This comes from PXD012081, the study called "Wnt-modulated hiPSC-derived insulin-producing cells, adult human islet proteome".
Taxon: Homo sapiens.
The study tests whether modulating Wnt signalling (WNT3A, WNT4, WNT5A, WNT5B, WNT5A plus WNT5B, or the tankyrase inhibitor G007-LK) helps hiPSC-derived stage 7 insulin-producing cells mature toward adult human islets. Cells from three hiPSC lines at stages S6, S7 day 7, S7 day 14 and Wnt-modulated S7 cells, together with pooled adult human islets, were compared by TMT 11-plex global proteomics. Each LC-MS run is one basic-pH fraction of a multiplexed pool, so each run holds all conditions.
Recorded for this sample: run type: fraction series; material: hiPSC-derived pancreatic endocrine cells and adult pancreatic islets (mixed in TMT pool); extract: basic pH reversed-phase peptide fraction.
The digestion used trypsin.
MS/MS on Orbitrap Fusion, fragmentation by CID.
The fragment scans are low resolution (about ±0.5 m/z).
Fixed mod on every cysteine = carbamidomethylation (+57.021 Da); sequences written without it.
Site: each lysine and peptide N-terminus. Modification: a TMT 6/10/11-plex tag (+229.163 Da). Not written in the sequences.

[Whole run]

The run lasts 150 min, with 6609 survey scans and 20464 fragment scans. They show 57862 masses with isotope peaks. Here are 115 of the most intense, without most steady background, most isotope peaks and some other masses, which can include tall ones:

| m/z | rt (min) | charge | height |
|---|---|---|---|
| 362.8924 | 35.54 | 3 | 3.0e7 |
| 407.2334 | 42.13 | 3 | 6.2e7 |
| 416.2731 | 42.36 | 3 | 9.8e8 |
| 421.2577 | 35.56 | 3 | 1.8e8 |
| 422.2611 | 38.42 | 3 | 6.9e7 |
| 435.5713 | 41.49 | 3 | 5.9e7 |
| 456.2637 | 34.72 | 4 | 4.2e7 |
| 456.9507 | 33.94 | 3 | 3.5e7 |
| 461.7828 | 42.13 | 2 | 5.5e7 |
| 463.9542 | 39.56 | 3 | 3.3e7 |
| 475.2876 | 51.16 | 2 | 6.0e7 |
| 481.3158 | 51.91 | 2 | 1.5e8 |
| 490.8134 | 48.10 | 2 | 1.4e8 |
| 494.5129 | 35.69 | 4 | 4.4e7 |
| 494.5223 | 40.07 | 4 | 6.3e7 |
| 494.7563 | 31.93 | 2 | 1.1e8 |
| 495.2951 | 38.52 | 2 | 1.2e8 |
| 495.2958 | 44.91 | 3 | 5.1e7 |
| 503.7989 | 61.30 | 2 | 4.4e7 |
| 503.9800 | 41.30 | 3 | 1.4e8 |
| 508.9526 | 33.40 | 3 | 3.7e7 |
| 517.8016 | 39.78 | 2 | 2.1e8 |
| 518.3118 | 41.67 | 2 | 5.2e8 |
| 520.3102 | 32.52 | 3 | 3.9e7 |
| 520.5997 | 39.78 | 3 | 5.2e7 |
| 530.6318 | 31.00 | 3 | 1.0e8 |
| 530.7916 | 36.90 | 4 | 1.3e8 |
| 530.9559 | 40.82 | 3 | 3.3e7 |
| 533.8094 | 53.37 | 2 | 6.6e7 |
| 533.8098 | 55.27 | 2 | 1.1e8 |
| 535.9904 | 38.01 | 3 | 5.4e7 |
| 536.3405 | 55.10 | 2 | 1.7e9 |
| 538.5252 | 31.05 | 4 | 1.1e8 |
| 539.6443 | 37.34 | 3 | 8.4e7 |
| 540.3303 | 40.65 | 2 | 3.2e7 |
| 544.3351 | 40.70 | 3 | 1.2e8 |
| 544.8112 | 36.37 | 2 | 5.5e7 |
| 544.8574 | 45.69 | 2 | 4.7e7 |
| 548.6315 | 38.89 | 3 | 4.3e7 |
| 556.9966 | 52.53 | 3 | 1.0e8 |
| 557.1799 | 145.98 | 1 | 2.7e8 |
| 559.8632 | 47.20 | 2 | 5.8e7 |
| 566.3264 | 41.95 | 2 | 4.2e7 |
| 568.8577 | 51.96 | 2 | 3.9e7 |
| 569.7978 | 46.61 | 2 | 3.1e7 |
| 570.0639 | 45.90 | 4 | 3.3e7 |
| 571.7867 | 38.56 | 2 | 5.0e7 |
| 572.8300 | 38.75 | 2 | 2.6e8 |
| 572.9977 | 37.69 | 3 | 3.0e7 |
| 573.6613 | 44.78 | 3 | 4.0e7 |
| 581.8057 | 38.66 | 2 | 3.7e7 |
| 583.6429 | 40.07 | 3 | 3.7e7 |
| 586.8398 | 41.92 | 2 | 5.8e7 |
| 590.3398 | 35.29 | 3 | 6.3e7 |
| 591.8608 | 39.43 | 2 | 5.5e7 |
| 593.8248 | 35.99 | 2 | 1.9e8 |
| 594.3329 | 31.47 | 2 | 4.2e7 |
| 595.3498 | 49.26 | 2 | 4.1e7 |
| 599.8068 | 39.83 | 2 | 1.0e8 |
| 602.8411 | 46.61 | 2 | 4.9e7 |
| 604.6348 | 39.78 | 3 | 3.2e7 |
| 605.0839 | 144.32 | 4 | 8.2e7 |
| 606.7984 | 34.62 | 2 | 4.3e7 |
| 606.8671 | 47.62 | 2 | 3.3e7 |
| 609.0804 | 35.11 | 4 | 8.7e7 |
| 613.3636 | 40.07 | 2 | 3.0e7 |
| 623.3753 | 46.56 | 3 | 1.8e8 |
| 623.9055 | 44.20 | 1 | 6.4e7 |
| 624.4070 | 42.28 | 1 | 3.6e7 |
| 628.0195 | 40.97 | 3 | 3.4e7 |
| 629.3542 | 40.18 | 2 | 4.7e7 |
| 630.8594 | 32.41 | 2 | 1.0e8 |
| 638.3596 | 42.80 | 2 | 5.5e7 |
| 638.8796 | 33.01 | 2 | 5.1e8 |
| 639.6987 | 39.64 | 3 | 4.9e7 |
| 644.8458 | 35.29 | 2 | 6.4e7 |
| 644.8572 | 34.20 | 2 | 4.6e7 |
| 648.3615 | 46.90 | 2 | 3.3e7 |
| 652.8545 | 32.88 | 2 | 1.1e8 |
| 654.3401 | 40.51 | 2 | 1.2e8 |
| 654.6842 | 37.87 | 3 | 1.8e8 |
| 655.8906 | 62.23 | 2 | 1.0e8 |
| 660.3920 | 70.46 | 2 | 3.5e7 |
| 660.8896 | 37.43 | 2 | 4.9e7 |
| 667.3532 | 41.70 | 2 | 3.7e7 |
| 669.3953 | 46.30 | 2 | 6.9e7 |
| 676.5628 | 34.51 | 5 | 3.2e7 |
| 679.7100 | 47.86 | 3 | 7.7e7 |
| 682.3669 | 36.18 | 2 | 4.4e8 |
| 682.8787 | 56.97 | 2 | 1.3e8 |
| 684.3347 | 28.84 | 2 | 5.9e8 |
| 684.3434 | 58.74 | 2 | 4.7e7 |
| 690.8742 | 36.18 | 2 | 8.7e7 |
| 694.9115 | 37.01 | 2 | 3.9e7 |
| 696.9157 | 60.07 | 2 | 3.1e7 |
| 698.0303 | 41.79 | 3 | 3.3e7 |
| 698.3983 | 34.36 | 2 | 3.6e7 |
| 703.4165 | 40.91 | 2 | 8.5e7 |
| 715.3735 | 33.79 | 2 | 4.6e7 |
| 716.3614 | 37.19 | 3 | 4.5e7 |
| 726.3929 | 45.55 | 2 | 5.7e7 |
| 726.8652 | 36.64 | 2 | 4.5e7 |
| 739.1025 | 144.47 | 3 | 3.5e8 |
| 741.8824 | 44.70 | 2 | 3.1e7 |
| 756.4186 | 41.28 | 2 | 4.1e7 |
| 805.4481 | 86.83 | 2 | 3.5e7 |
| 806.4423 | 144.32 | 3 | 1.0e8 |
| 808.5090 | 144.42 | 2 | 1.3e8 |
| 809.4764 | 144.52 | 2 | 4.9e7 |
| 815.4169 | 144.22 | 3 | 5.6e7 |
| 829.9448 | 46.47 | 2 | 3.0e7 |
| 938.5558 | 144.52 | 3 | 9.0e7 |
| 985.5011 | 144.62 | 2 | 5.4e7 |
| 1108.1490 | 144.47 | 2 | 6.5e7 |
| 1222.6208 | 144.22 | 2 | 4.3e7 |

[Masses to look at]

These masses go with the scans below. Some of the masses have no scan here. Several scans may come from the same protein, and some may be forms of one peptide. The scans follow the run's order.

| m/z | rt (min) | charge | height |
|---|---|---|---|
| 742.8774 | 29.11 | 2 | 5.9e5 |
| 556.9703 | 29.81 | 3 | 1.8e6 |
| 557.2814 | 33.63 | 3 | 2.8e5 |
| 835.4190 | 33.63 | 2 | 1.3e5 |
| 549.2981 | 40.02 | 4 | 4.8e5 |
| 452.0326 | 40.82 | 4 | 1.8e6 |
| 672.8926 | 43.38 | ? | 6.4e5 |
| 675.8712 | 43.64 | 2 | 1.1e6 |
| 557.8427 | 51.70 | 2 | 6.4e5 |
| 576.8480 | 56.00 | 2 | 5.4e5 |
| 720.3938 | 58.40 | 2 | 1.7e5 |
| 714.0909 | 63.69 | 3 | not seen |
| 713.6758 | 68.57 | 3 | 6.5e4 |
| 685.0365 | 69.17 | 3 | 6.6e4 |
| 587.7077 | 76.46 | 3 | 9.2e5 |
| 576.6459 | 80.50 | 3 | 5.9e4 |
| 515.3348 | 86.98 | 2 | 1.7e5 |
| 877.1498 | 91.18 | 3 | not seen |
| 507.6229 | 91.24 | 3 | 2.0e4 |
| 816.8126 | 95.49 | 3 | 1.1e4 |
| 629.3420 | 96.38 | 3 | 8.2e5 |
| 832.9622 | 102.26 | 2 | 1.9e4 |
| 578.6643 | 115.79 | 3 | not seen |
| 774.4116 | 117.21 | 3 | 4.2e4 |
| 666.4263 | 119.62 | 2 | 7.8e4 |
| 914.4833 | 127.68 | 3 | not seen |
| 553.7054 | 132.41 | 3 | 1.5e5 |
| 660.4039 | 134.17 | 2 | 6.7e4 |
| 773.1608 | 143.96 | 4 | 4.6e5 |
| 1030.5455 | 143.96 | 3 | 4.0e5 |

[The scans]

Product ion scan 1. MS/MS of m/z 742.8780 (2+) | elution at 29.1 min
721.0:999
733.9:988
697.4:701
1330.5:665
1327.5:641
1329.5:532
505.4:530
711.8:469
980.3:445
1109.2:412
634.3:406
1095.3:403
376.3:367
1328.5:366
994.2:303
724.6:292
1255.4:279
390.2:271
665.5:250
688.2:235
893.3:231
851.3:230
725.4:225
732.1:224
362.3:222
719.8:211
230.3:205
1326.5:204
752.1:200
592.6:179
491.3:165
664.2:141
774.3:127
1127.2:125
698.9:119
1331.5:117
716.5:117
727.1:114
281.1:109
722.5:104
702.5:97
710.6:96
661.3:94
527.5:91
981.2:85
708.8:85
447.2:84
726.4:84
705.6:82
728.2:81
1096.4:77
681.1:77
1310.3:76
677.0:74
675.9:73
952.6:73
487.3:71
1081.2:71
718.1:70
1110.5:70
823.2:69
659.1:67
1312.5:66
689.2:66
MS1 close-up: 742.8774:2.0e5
Call: CTTCVEEK, very strong, 99%
Fragment annotation:
prec-H2O++	733.9
y2	505.4
b6	980.3
b7	1109.2
y3	634.3
y7	1095.3
y1	376.3
y6	994.2
b1	390.2
y5	893.3
b5	851.3
b4	752.1
b2	491.3
b6 isotope	981.2
y5++	447.2
y7 isotope	1096.4
y2-H2O	487.3
a5	823.2

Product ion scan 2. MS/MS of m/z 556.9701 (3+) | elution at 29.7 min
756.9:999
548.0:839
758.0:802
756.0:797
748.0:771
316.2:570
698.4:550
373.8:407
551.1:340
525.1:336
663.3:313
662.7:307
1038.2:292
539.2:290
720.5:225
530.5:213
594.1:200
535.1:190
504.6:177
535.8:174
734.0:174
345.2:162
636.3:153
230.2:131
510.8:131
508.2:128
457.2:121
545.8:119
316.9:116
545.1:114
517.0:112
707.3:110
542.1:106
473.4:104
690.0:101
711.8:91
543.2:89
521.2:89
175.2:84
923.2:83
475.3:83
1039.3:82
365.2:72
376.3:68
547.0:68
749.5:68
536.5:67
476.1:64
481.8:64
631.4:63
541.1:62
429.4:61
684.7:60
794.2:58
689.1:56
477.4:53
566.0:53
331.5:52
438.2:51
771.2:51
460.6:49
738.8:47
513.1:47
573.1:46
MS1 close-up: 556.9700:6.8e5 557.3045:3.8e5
Call: DYQASEDKVR, very strong, 99%
Fragment annotation:
b9++	748.0
y3++	316.2
b8++	698.4
y4++	373.8
prec-H2O+++	551.1
y9++	663.3
b1	345.2
b3	636.3
b7-H2O++	510.8
b2	508.2
b4	707.3
y1	175.2
b6	923.2
y6++	481.8
y3	631.4
y5-H2O++	429.4
b5	794.2
y5++	438.2

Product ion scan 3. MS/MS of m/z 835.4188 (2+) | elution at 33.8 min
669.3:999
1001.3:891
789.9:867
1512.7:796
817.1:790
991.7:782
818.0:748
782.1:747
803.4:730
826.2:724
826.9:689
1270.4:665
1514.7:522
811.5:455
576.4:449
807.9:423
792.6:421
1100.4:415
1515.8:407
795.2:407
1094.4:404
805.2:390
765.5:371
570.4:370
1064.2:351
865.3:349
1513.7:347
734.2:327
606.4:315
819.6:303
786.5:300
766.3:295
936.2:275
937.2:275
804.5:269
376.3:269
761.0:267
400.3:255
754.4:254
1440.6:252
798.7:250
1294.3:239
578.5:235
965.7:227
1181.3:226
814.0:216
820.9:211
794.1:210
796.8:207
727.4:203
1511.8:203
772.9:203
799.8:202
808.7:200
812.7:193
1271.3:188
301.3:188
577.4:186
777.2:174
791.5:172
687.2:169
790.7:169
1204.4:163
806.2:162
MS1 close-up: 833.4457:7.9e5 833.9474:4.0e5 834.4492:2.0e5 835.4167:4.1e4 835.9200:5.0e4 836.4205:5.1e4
Call: SCEQACESLK, very strong, 99%
Fragment annotation:
prec-H2O++	826.2
y3	576.4
b7	1094.4
b5	805.2
y7	1064.2
y5	865.3
b4	734.2
b3	606.4
y6	936.2
y1	376.3
b9	1294.3
b8	1181.3
y3 isotope	577.4
y4-H2O	687.2
b5 isotope	806.2

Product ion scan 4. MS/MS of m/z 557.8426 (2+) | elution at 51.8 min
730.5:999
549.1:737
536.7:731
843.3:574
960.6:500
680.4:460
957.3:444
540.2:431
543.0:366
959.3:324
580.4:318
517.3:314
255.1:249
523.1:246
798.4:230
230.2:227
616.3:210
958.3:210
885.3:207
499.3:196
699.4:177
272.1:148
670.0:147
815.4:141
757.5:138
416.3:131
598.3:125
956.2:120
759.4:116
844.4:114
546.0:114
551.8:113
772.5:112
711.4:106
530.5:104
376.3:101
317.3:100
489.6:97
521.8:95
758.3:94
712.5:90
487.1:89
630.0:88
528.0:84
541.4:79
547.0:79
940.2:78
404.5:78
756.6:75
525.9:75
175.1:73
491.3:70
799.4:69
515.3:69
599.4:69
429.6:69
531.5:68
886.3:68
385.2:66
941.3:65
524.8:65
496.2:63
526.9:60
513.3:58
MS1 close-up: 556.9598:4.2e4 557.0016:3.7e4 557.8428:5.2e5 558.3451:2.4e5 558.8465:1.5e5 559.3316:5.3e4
Call: SSLVNIPR, very strong, 99%
Fragment annotation:
b5	730.5
prec-H2O++	549.1
b6	843.3
b3	517.3
y2-NH3	255.1
y7	798.4
b4	616.3
y4 or b3-H2O	499.3
y2	272.1
y5	598.3
b6 isotope	844.4
y6	711.4
a2	376.3
b1	317.3
y1	175.1
y7 isotope	799.4
y3	385.2

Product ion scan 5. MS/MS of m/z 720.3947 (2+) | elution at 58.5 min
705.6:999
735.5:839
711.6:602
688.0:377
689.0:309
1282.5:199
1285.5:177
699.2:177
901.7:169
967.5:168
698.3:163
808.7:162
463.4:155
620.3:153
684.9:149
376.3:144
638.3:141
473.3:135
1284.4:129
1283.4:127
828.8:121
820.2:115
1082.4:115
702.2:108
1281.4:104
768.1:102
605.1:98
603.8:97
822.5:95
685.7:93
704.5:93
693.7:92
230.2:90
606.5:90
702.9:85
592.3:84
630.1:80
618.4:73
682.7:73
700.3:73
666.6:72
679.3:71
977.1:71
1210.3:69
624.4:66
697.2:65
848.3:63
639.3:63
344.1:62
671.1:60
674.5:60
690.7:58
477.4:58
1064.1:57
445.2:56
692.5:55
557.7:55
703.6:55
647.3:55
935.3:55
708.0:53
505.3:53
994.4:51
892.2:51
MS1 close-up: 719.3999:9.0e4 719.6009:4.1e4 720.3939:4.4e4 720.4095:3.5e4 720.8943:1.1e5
Call: NEFN[+0.9840]LESK, very strong, 99%
Fragment annotation:
y4	705.6
b4	735.5
prec-H2O++	711.6
y6	967.5
y2	463.4
b3	620.3
y1	376.3
b2	473.3
y5	820.2
y3 or a3	592.3
b5	848.3
b1	344.1

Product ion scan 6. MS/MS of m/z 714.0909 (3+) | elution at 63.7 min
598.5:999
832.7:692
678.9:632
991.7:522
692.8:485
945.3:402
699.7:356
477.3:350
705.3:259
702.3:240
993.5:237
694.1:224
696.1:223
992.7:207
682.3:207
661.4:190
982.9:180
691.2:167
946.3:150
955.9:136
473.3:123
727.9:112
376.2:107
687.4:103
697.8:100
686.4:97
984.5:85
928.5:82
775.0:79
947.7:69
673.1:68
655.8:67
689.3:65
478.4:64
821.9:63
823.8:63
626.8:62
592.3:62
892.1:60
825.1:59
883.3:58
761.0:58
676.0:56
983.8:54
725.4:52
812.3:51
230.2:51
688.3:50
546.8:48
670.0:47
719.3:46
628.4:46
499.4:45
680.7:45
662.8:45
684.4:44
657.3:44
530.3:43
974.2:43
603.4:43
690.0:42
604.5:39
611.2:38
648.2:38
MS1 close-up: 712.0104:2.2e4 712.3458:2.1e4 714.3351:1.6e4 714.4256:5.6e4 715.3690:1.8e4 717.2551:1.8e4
Call: IRETTDFKVDTK, very strong, 99%
Fragment annotation:
y6++	598.5
b10++	832.7
b6	945.3
y2	477.3
y4	691.2
b6 isotope	946.3
b6++	473.3
y1	376.2
b9++	775.0
y7++	655.8
y2 isotope	478.4
y3	592.3
b8++	725.4
b7++	546.8
b3	628.4
b2	499.4
b3-NH3	611.2

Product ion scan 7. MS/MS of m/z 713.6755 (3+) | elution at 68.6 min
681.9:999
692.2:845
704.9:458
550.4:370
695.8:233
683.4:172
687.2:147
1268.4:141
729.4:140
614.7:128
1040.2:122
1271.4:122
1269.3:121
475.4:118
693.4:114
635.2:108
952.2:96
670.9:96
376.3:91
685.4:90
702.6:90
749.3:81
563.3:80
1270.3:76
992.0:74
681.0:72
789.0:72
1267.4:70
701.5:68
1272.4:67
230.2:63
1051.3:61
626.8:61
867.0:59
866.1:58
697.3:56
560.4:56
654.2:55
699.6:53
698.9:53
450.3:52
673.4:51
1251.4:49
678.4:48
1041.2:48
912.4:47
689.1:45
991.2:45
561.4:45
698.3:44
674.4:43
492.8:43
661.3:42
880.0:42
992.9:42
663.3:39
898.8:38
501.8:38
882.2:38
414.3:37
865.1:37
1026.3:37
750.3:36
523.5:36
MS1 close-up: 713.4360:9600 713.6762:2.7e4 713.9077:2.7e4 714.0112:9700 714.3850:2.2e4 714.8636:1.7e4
Call: NRPEEEDQYWLSMGR, very strong, 99%
Fragment annotation:
b7++	550.4
b9++	695.8
b9-H2O++ or b9-NH3++	687.2
b8++	614.7
y8	1040.2
y6	749.3
y5	563.3
b10++	789.0
y4	450.3
y8 isotope	1041.2
y7	912.4
b6++	492.8
y6 isotope	750.3

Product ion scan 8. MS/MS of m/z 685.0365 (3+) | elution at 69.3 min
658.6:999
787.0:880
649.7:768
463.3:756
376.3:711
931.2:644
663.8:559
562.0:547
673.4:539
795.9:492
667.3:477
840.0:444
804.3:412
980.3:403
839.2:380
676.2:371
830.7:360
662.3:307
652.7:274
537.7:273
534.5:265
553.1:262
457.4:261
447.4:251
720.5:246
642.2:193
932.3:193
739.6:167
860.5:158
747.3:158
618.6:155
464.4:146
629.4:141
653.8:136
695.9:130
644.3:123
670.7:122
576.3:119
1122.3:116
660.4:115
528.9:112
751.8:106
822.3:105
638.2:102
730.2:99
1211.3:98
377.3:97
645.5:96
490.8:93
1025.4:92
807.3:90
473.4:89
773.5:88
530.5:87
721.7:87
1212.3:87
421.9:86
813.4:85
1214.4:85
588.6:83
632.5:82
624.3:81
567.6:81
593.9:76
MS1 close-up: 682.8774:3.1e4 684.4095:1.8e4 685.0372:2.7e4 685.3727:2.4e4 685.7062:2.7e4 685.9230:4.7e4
Call: SSPSNASAPGTFGSLSK, very strong, 99%
Fragment annotation:
b12-H2O++	658.6
b15-H2O++	787.0
y2	463.3
y1	376.3
y9++	562.0
b15++	795.9
b12++	667.3
b16++	839.2
y12++	676.2
b16-H2O++	830.7
b10-H2O++	534.5
b8-H2O++	457.4
y5	720.5
b14++	739.6
b7	860.5
y2 isotope	464.4
b13++	695.9
y3	576.3
y1 isotope	377.3
a3	473.4
b6	773.5
b11++	593.9

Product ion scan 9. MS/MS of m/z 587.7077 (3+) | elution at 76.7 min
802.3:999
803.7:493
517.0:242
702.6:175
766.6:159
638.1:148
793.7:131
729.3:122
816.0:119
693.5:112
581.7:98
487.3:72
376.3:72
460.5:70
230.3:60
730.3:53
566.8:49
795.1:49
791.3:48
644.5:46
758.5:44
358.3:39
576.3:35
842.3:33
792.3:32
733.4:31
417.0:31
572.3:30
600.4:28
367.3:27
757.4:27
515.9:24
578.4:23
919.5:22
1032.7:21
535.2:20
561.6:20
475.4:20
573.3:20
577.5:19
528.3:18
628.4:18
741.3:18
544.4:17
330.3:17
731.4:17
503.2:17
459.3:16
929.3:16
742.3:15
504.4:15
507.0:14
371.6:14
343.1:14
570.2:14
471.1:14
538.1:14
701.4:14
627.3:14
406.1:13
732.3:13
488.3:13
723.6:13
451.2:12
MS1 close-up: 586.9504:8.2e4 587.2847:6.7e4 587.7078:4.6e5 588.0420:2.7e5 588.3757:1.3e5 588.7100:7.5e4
Call: QELELSVKK, very strong, 99%
Fragment annotation:
y5++	517.0
y8++	702.6
y7++	638.1
b4	729.3
b8++	693.5
b2	487.3
y1	376.3
y4++	460.5
b4 isotope	730.3
y2	733.4
y3++	417.0
b3	600.4
y2++	367.3
y5	1032.7
b2 isotope	488.3

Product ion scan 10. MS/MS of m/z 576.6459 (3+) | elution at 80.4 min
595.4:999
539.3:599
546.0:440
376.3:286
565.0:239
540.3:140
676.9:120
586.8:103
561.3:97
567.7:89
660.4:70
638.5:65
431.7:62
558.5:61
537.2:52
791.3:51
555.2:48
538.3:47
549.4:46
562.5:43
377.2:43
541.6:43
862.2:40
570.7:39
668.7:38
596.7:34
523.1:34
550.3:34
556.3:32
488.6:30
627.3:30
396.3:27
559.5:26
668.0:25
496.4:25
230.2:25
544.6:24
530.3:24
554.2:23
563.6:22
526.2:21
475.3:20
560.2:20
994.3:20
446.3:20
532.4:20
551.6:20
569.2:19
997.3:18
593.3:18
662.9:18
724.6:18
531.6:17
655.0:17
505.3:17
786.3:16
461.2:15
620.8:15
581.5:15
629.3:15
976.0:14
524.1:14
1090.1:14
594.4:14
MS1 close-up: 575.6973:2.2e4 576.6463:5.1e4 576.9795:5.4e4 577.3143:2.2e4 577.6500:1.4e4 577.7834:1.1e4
Call: EAMVMANNVYK, very strong, 99%
Fragment annotation:
b9++	595.4
y2	539.3
b8++	546.0
y1	376.3
y2 isotope	540.3
b10++	676.9
b9-H2O++ or b9-NH3++	586.8
b3	561.3
b4	660.4
y3	638.5
b6++	431.7
b5	791.3
b3 isotope	562.5
y1 isotope	377.2
b5++	396.3

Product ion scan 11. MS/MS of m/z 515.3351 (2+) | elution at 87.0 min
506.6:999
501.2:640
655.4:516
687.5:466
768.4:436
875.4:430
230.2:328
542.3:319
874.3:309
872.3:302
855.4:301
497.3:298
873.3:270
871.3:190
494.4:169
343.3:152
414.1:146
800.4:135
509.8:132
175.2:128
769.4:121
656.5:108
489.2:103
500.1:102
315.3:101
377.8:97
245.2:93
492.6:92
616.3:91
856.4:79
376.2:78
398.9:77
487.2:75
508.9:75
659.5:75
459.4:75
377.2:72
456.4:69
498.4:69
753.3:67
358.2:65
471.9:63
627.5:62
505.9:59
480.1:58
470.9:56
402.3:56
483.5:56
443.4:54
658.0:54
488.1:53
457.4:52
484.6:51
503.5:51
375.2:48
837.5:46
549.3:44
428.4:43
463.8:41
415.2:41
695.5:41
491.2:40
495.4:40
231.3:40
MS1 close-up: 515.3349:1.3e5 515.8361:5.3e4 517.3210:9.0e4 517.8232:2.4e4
Call: LAQLLSR, strong, 85%
Fragment annotation:
prec-H2O++	506.6
b4	655.4
y6	687.5
b5	768.4
b3	542.3
b6	855.4
b1	343.3
b2	414.1
y1	175.2
b5 isotope	769.4
b4 isotope	656.5
a1	315.3
y5	616.3
b6 isotope	856.4
y3-NH3	358.2
y3	375.2
b6-H2O	837.5
b2 isotope	415.2

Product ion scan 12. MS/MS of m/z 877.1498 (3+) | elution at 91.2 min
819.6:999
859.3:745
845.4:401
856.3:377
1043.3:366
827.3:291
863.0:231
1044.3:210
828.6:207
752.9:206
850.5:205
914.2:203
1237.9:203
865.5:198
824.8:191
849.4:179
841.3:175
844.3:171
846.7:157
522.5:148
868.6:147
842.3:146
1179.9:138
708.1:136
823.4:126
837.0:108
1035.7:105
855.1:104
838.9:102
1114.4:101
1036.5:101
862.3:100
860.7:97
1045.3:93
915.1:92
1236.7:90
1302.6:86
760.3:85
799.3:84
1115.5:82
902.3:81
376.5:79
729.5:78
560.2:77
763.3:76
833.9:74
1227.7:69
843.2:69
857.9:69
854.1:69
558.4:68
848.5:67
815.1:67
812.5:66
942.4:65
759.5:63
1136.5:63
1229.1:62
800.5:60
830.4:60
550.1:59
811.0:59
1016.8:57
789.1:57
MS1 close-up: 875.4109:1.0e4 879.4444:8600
Call: ENSPAVSPTTNSTAPFGLKPR, very strong, 99%
Fragment annotation:
y7	1043.3
b6	827.3
y7 isotope	1044.3
b7	914.2
y14-H2O++	849.4
b19++	1179.9
y18++	1035.7
y8	1114.4
b7 isotope	915.1
y10	1302.6
y5 or a6	799.3
y8 isotope	1115.5
y15++	902.3
b3	560.2
y16-H2O++	942.4
y12++	759.5

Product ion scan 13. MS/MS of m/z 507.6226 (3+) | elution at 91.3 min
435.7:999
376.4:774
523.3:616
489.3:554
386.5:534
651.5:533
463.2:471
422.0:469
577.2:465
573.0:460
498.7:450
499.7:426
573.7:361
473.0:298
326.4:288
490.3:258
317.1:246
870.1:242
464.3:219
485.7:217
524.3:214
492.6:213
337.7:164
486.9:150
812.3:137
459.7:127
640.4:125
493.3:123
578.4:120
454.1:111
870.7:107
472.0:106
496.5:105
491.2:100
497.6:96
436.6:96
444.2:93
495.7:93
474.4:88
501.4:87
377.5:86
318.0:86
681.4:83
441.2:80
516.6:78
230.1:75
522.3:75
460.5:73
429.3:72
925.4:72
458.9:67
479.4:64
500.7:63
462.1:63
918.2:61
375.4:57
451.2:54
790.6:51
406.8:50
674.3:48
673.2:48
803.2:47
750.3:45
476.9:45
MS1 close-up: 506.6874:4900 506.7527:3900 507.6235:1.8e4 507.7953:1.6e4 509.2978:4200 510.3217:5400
Call: SEMPPVQFK, very strong, 99%
Fragment annotation:
b6++	435.7
y1	376.4
y2	523.3
b5++	386.5
y3	651.5
b3	577.2
b8++	573.7
y6++	473.0
y3++	326.4
b1	317.1
y2 isotope	524.3
b4++	337.7
b3 isotope	578.4
y1 isotope	377.5
b4	674.3
y4	750.3

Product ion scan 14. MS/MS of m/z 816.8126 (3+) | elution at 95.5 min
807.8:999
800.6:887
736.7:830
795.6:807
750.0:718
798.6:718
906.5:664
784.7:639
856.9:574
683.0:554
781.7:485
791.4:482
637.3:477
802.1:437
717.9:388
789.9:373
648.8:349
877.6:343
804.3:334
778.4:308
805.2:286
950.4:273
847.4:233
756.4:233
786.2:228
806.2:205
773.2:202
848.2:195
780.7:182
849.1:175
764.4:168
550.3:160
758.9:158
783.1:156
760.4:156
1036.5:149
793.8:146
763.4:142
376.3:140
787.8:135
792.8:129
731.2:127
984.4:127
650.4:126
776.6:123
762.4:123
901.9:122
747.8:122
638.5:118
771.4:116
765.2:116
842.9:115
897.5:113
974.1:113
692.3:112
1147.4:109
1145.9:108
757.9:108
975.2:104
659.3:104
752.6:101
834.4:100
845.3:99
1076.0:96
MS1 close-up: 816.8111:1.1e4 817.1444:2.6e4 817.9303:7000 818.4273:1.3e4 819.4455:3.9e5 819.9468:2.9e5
Call: KPLIQEESDTIVSSSK, very strong, 99%
Fragment annotation:
b10++	800.6
b9++	750.0
b12++	906.5
b11++	856.9
y4	637.3
b7++	648.8
y7 or b13++	950.4
y3	550.3
y1	376.3
y4 isotope	638.5
b8++	692.3

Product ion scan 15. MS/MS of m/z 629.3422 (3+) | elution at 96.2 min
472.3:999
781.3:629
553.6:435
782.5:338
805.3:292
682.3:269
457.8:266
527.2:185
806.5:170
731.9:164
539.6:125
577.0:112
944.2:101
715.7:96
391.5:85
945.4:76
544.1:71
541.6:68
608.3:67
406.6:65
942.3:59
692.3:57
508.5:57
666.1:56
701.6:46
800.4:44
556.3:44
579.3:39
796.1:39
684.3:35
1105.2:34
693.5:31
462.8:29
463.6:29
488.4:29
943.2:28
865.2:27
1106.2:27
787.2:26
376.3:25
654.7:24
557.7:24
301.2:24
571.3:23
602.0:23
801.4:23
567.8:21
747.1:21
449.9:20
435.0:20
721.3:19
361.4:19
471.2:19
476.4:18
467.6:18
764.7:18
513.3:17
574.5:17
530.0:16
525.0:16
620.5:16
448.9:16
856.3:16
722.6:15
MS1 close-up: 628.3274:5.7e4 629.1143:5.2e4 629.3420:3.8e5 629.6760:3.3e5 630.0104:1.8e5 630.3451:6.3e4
Call: YGELLHYPQVPGGAR, very strong, 99%
Fragment annotation:
y8	781.3
b7++	553.6
b5	805.3
b5 isotope	806.5
b10++	715.7
y8++	391.5
b4	692.3
y6	556.3
y7	684.3
b4 isotope	693.5

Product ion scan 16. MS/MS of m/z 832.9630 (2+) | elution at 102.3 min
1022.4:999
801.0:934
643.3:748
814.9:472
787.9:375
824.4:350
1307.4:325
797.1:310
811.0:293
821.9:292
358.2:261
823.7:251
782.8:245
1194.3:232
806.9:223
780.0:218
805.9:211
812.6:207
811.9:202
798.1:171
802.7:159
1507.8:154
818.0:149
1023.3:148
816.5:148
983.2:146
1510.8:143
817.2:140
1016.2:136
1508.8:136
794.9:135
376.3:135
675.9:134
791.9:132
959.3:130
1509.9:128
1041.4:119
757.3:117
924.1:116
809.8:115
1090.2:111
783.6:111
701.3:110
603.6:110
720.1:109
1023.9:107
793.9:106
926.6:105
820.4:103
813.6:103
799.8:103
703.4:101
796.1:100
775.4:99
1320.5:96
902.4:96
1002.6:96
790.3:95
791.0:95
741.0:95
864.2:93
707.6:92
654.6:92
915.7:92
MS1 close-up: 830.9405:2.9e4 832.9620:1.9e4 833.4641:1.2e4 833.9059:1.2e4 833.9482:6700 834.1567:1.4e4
Call: QLGDGTYGSVLLGR, strong, 90%
Fragment annotation:
y10	1022.4
b6	801.0
b4	643.3
y13	1307.4
b1	358.2
prec-H2O++	823.7
y12	1194.3
y10 isotope	1023.3
y7	701.3
b11	1320.5
y8	864.2

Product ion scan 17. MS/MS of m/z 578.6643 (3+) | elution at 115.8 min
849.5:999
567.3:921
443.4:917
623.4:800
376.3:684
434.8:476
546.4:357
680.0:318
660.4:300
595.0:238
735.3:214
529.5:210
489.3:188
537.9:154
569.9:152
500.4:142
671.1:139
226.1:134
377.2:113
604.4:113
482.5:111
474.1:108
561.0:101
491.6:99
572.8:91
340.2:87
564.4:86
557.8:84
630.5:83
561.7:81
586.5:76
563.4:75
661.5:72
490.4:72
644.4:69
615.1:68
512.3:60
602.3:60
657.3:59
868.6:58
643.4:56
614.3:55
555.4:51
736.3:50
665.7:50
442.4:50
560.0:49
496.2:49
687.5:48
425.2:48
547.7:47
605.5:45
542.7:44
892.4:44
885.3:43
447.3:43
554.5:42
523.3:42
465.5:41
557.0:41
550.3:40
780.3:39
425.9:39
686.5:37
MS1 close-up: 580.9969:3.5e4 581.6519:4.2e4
Call: NFLMNPQNGLK, very strong, 99%
Fragment annotation:
b5	849.5
y6++	443.4
b9++	623.4
y1	376.3
y3	546.4
b10++	680.0
y4	660.4
b8++	595.0
b4	735.3
y2	489.3
b7++	537.9
y7++	500.4
b10-H2O++	671.1
y1 isotope	377.2
b3	604.4
b6++	474.1
prec-H2O+++	572.8
y4 isotope	661.5
y2 isotope	490.4
y4-NH3	643.4
b4 isotope	736.3
b5++	425.2
b3 isotope	605.5

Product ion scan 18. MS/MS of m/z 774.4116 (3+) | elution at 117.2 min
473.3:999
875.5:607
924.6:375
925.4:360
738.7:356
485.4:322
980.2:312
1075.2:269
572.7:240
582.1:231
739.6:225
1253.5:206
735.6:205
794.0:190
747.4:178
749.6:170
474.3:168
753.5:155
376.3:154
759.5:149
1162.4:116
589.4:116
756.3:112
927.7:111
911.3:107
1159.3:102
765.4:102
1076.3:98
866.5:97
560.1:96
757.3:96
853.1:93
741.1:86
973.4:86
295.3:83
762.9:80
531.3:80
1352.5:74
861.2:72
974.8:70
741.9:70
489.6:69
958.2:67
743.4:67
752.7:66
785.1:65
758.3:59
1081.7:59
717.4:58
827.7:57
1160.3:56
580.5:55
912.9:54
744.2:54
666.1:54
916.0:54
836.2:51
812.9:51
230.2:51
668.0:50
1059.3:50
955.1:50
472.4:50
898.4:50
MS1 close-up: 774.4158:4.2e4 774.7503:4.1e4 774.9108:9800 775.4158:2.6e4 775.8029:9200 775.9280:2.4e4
Call: unidentified

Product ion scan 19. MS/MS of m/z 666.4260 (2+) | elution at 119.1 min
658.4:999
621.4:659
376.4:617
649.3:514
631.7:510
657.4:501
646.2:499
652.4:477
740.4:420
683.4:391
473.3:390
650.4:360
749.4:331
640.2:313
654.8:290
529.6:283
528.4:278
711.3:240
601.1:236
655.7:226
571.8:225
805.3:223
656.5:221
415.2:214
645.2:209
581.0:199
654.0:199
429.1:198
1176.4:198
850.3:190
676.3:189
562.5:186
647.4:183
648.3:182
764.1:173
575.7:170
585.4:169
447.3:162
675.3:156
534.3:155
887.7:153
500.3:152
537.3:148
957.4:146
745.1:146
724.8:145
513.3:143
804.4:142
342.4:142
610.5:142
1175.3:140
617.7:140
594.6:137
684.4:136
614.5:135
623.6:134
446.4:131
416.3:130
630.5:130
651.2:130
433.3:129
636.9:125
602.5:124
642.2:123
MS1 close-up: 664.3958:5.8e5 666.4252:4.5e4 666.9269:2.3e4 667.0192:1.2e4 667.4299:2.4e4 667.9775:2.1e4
Call: GQLFPLAK, strong, 90%
Fragment annotation:
y1	376.4
b3	528.4
b2	415.2
y2	447.3
b4	675.3
a3	500.3
y5	804.4

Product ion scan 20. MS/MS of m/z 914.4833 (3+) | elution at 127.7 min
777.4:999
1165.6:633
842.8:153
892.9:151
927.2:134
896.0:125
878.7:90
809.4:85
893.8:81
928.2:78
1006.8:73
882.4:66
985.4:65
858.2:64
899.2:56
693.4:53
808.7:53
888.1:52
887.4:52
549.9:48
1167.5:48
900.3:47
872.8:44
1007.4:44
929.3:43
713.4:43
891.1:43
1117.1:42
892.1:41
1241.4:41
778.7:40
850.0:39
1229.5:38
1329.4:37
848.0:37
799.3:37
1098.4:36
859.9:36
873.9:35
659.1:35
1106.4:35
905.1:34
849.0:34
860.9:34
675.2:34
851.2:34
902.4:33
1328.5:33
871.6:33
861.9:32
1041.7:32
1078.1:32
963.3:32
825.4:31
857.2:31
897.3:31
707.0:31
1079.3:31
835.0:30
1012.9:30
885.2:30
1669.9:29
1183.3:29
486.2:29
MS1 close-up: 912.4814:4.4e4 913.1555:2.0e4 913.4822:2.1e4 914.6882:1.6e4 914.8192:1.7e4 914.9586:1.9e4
Call: EGAILSGQLMVGQSNVPHYQNLR at M+1, weak, 45% / EGAILSGQLMVGQSN[+0.9840]VPHYQNLR, very weak, 10%
Fragment annotation for the leading candidate:
y7	927.2
y15++	878.7
y7 isotope	928.2
b8	985.4
b5	713.4
b10	1229.5
y12++	707.0

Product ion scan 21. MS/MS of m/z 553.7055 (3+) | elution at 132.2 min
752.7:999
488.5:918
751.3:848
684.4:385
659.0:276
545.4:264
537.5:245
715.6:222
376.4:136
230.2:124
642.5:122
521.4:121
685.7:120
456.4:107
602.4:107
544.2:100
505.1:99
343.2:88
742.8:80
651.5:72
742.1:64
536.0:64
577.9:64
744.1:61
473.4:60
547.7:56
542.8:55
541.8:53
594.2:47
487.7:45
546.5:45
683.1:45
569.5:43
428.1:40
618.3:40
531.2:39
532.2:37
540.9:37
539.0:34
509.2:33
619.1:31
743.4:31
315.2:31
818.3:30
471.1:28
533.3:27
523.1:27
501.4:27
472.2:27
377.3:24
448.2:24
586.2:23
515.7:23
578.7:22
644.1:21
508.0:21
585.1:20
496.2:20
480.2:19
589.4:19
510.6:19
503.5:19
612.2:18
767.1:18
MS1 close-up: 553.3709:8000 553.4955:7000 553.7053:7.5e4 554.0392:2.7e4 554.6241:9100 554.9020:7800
Call: IILDKLEK, moderate, 80% / LLLDKIEK, very weak, 20%
Fragment annotation for the leading candidate:
y4++	488.5
b4	684.4
y7++	659.0
y1	376.4
b7++	642.5
b5++	521.4
b2	456.4
y6++	602.4
y2	505.1
b1	343.2
b6++	577.9
b3	569.5
y3	618.3
a1	315.2
y1 isotope	377.3

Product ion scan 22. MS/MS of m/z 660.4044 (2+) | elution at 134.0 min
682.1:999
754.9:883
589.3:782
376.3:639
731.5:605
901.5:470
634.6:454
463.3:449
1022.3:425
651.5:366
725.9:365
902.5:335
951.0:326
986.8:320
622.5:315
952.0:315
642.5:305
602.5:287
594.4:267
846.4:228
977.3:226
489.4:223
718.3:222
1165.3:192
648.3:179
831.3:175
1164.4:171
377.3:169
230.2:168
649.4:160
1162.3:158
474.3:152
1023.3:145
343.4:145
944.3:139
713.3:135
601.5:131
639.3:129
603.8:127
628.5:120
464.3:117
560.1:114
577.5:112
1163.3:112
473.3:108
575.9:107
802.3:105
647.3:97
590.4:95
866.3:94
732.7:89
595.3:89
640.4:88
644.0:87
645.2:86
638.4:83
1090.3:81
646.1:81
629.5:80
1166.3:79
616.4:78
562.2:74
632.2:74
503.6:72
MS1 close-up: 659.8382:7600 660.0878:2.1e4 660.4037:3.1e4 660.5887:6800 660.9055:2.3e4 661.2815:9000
Call: LMDEILK, very strong, 99%
Fragment annotation:
b3	589.3
y1	376.3
y4	731.5
prec-H2O++	651.5
y3	602.5
y5	846.4
y2	489.4
b4	718.3
b5	831.3
y1 isotope	377.3
b2	474.3
b1	343.4
b3 isotope	590.4
y4 isotope	732.7

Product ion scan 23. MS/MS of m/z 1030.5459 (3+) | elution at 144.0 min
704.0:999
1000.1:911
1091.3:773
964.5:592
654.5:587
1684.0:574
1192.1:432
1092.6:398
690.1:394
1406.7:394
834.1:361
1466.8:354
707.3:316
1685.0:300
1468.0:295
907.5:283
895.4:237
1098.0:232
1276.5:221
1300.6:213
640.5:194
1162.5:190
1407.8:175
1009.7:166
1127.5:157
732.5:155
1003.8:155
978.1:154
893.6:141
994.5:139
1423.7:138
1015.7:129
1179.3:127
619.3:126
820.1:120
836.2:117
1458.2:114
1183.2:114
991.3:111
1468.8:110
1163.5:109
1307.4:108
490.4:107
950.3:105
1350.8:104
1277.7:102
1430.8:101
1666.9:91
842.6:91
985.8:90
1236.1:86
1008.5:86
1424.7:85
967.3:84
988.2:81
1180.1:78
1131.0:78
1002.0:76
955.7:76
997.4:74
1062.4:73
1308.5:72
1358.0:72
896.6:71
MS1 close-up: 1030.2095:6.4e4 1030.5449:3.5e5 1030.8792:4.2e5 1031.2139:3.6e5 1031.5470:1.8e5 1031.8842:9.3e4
Call: CTTDENKVPYFNAPVYLENK, very strong, 99%
Fragment annotation:
b8++	704.0
b13++	1000.1
y7	1091.3
b12++	964.5
b7++	654.5
y12	1684.0
y16++	1192.1
b8	1406.7
b10++	834.1
b4	707.3
y12 isotope	1685.0
b11++	907.5
y5	895.4
b15++	1098.0
y9	1276.5
b18++ or y18++	1300.6
y8	1162.5
b8 isotope	1407.8
y15++	1127.5
y4	732.5
y6	994.5
y10	1423.7
b16++	1179.3
y3	619.3
b5	836.2
y16-H2O++	1183.2
y8 isotope	1163.5
b7	1307.4
y2	490.4
b6	950.3
y19++	1350.8
b10	1666.9
y12++	842.6
b17++	1236.1
y10 isotope	1424.7
b7 isotope	1308.5
b19++	1358.0
y5 isotope	896.6

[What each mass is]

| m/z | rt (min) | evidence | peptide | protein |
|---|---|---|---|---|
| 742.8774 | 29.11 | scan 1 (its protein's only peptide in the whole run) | CTTCVEEK | CLDN6 (rests on one peptide) |
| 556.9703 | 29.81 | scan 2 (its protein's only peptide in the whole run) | DYQASEDKVR | FBXL18 (rests on one peptide) |
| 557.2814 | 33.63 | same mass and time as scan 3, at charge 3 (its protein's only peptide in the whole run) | SCEQACESLK | HELZ (rests on one peptide) |
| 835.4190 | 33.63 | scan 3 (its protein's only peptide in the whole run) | SCEQACESLK | HELZ (rests on one peptide) |
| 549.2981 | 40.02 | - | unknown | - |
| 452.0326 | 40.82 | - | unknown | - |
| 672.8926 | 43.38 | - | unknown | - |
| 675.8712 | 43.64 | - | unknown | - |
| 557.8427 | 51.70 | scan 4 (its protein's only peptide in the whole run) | SSLVNIPR | FRZB (rests on one peptide) |
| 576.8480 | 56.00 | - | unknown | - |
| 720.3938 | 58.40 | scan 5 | NEFN[+0.9840]LESK | RAB11B (or a close relative) |
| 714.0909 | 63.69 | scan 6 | IRETTDFKVDTK | FLNB |
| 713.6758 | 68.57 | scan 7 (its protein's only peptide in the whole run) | NRPEEEDQYWLSMGR | DEPDC5 (rests on one peptide) |
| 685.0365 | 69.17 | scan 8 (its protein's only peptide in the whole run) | SSPSNASAPGTFGSLSK | ANKS4B (rests on one peptide) |
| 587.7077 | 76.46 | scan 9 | QELELSVKK | UGP2 |
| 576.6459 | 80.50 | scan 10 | EAMVMANNVYK | ANAPC7 |
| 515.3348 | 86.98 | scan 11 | LAQLLSR | - |
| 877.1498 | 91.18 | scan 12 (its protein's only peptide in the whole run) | ENSPAVSPTTNSTAPFGLKPR | LRCH1 (rests on one peptide) |
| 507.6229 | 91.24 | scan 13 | SEMPPVQFK | RAP1GDS1 |
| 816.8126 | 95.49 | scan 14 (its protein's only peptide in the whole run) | KPLIQEESDTIVSSSK | BPTF (rests on one peptide) |
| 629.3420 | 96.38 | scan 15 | YGELLHYPQVPGGAR | FREM2 |
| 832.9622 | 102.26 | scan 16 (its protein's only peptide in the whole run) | QLGDGTYGSVLLGR | CILK1 (rests on one peptide) |
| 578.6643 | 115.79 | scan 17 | NFLMNPQNGLK | UBLCP1 |
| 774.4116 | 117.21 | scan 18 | unknown | - |
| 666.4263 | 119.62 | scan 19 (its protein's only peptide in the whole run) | GQLFPLAK | NOS1 (rests on one peptide) |
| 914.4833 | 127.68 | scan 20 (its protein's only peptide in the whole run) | EGAILSGQLMVGQSNVPHYQNLR at M+1 (only a guess) | FBXL18, if the peptide is right (rests on one peptide) |
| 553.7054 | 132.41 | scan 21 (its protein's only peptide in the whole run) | IILDKLEK (I or L uncertain) | CILP2 (or a close relative) (rests on one peptide) |
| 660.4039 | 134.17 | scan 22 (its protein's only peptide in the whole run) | LMDEILK | NUS1 (rests on one peptide) |
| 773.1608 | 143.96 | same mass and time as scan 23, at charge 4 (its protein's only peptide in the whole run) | CTTDENKVPYFNAPVYLENK | GAR1 (rests on one peptide) |
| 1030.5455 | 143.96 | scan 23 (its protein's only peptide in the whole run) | CTTDENKVPYFNAPVYLENK | GAR1 (rests on one peptide) |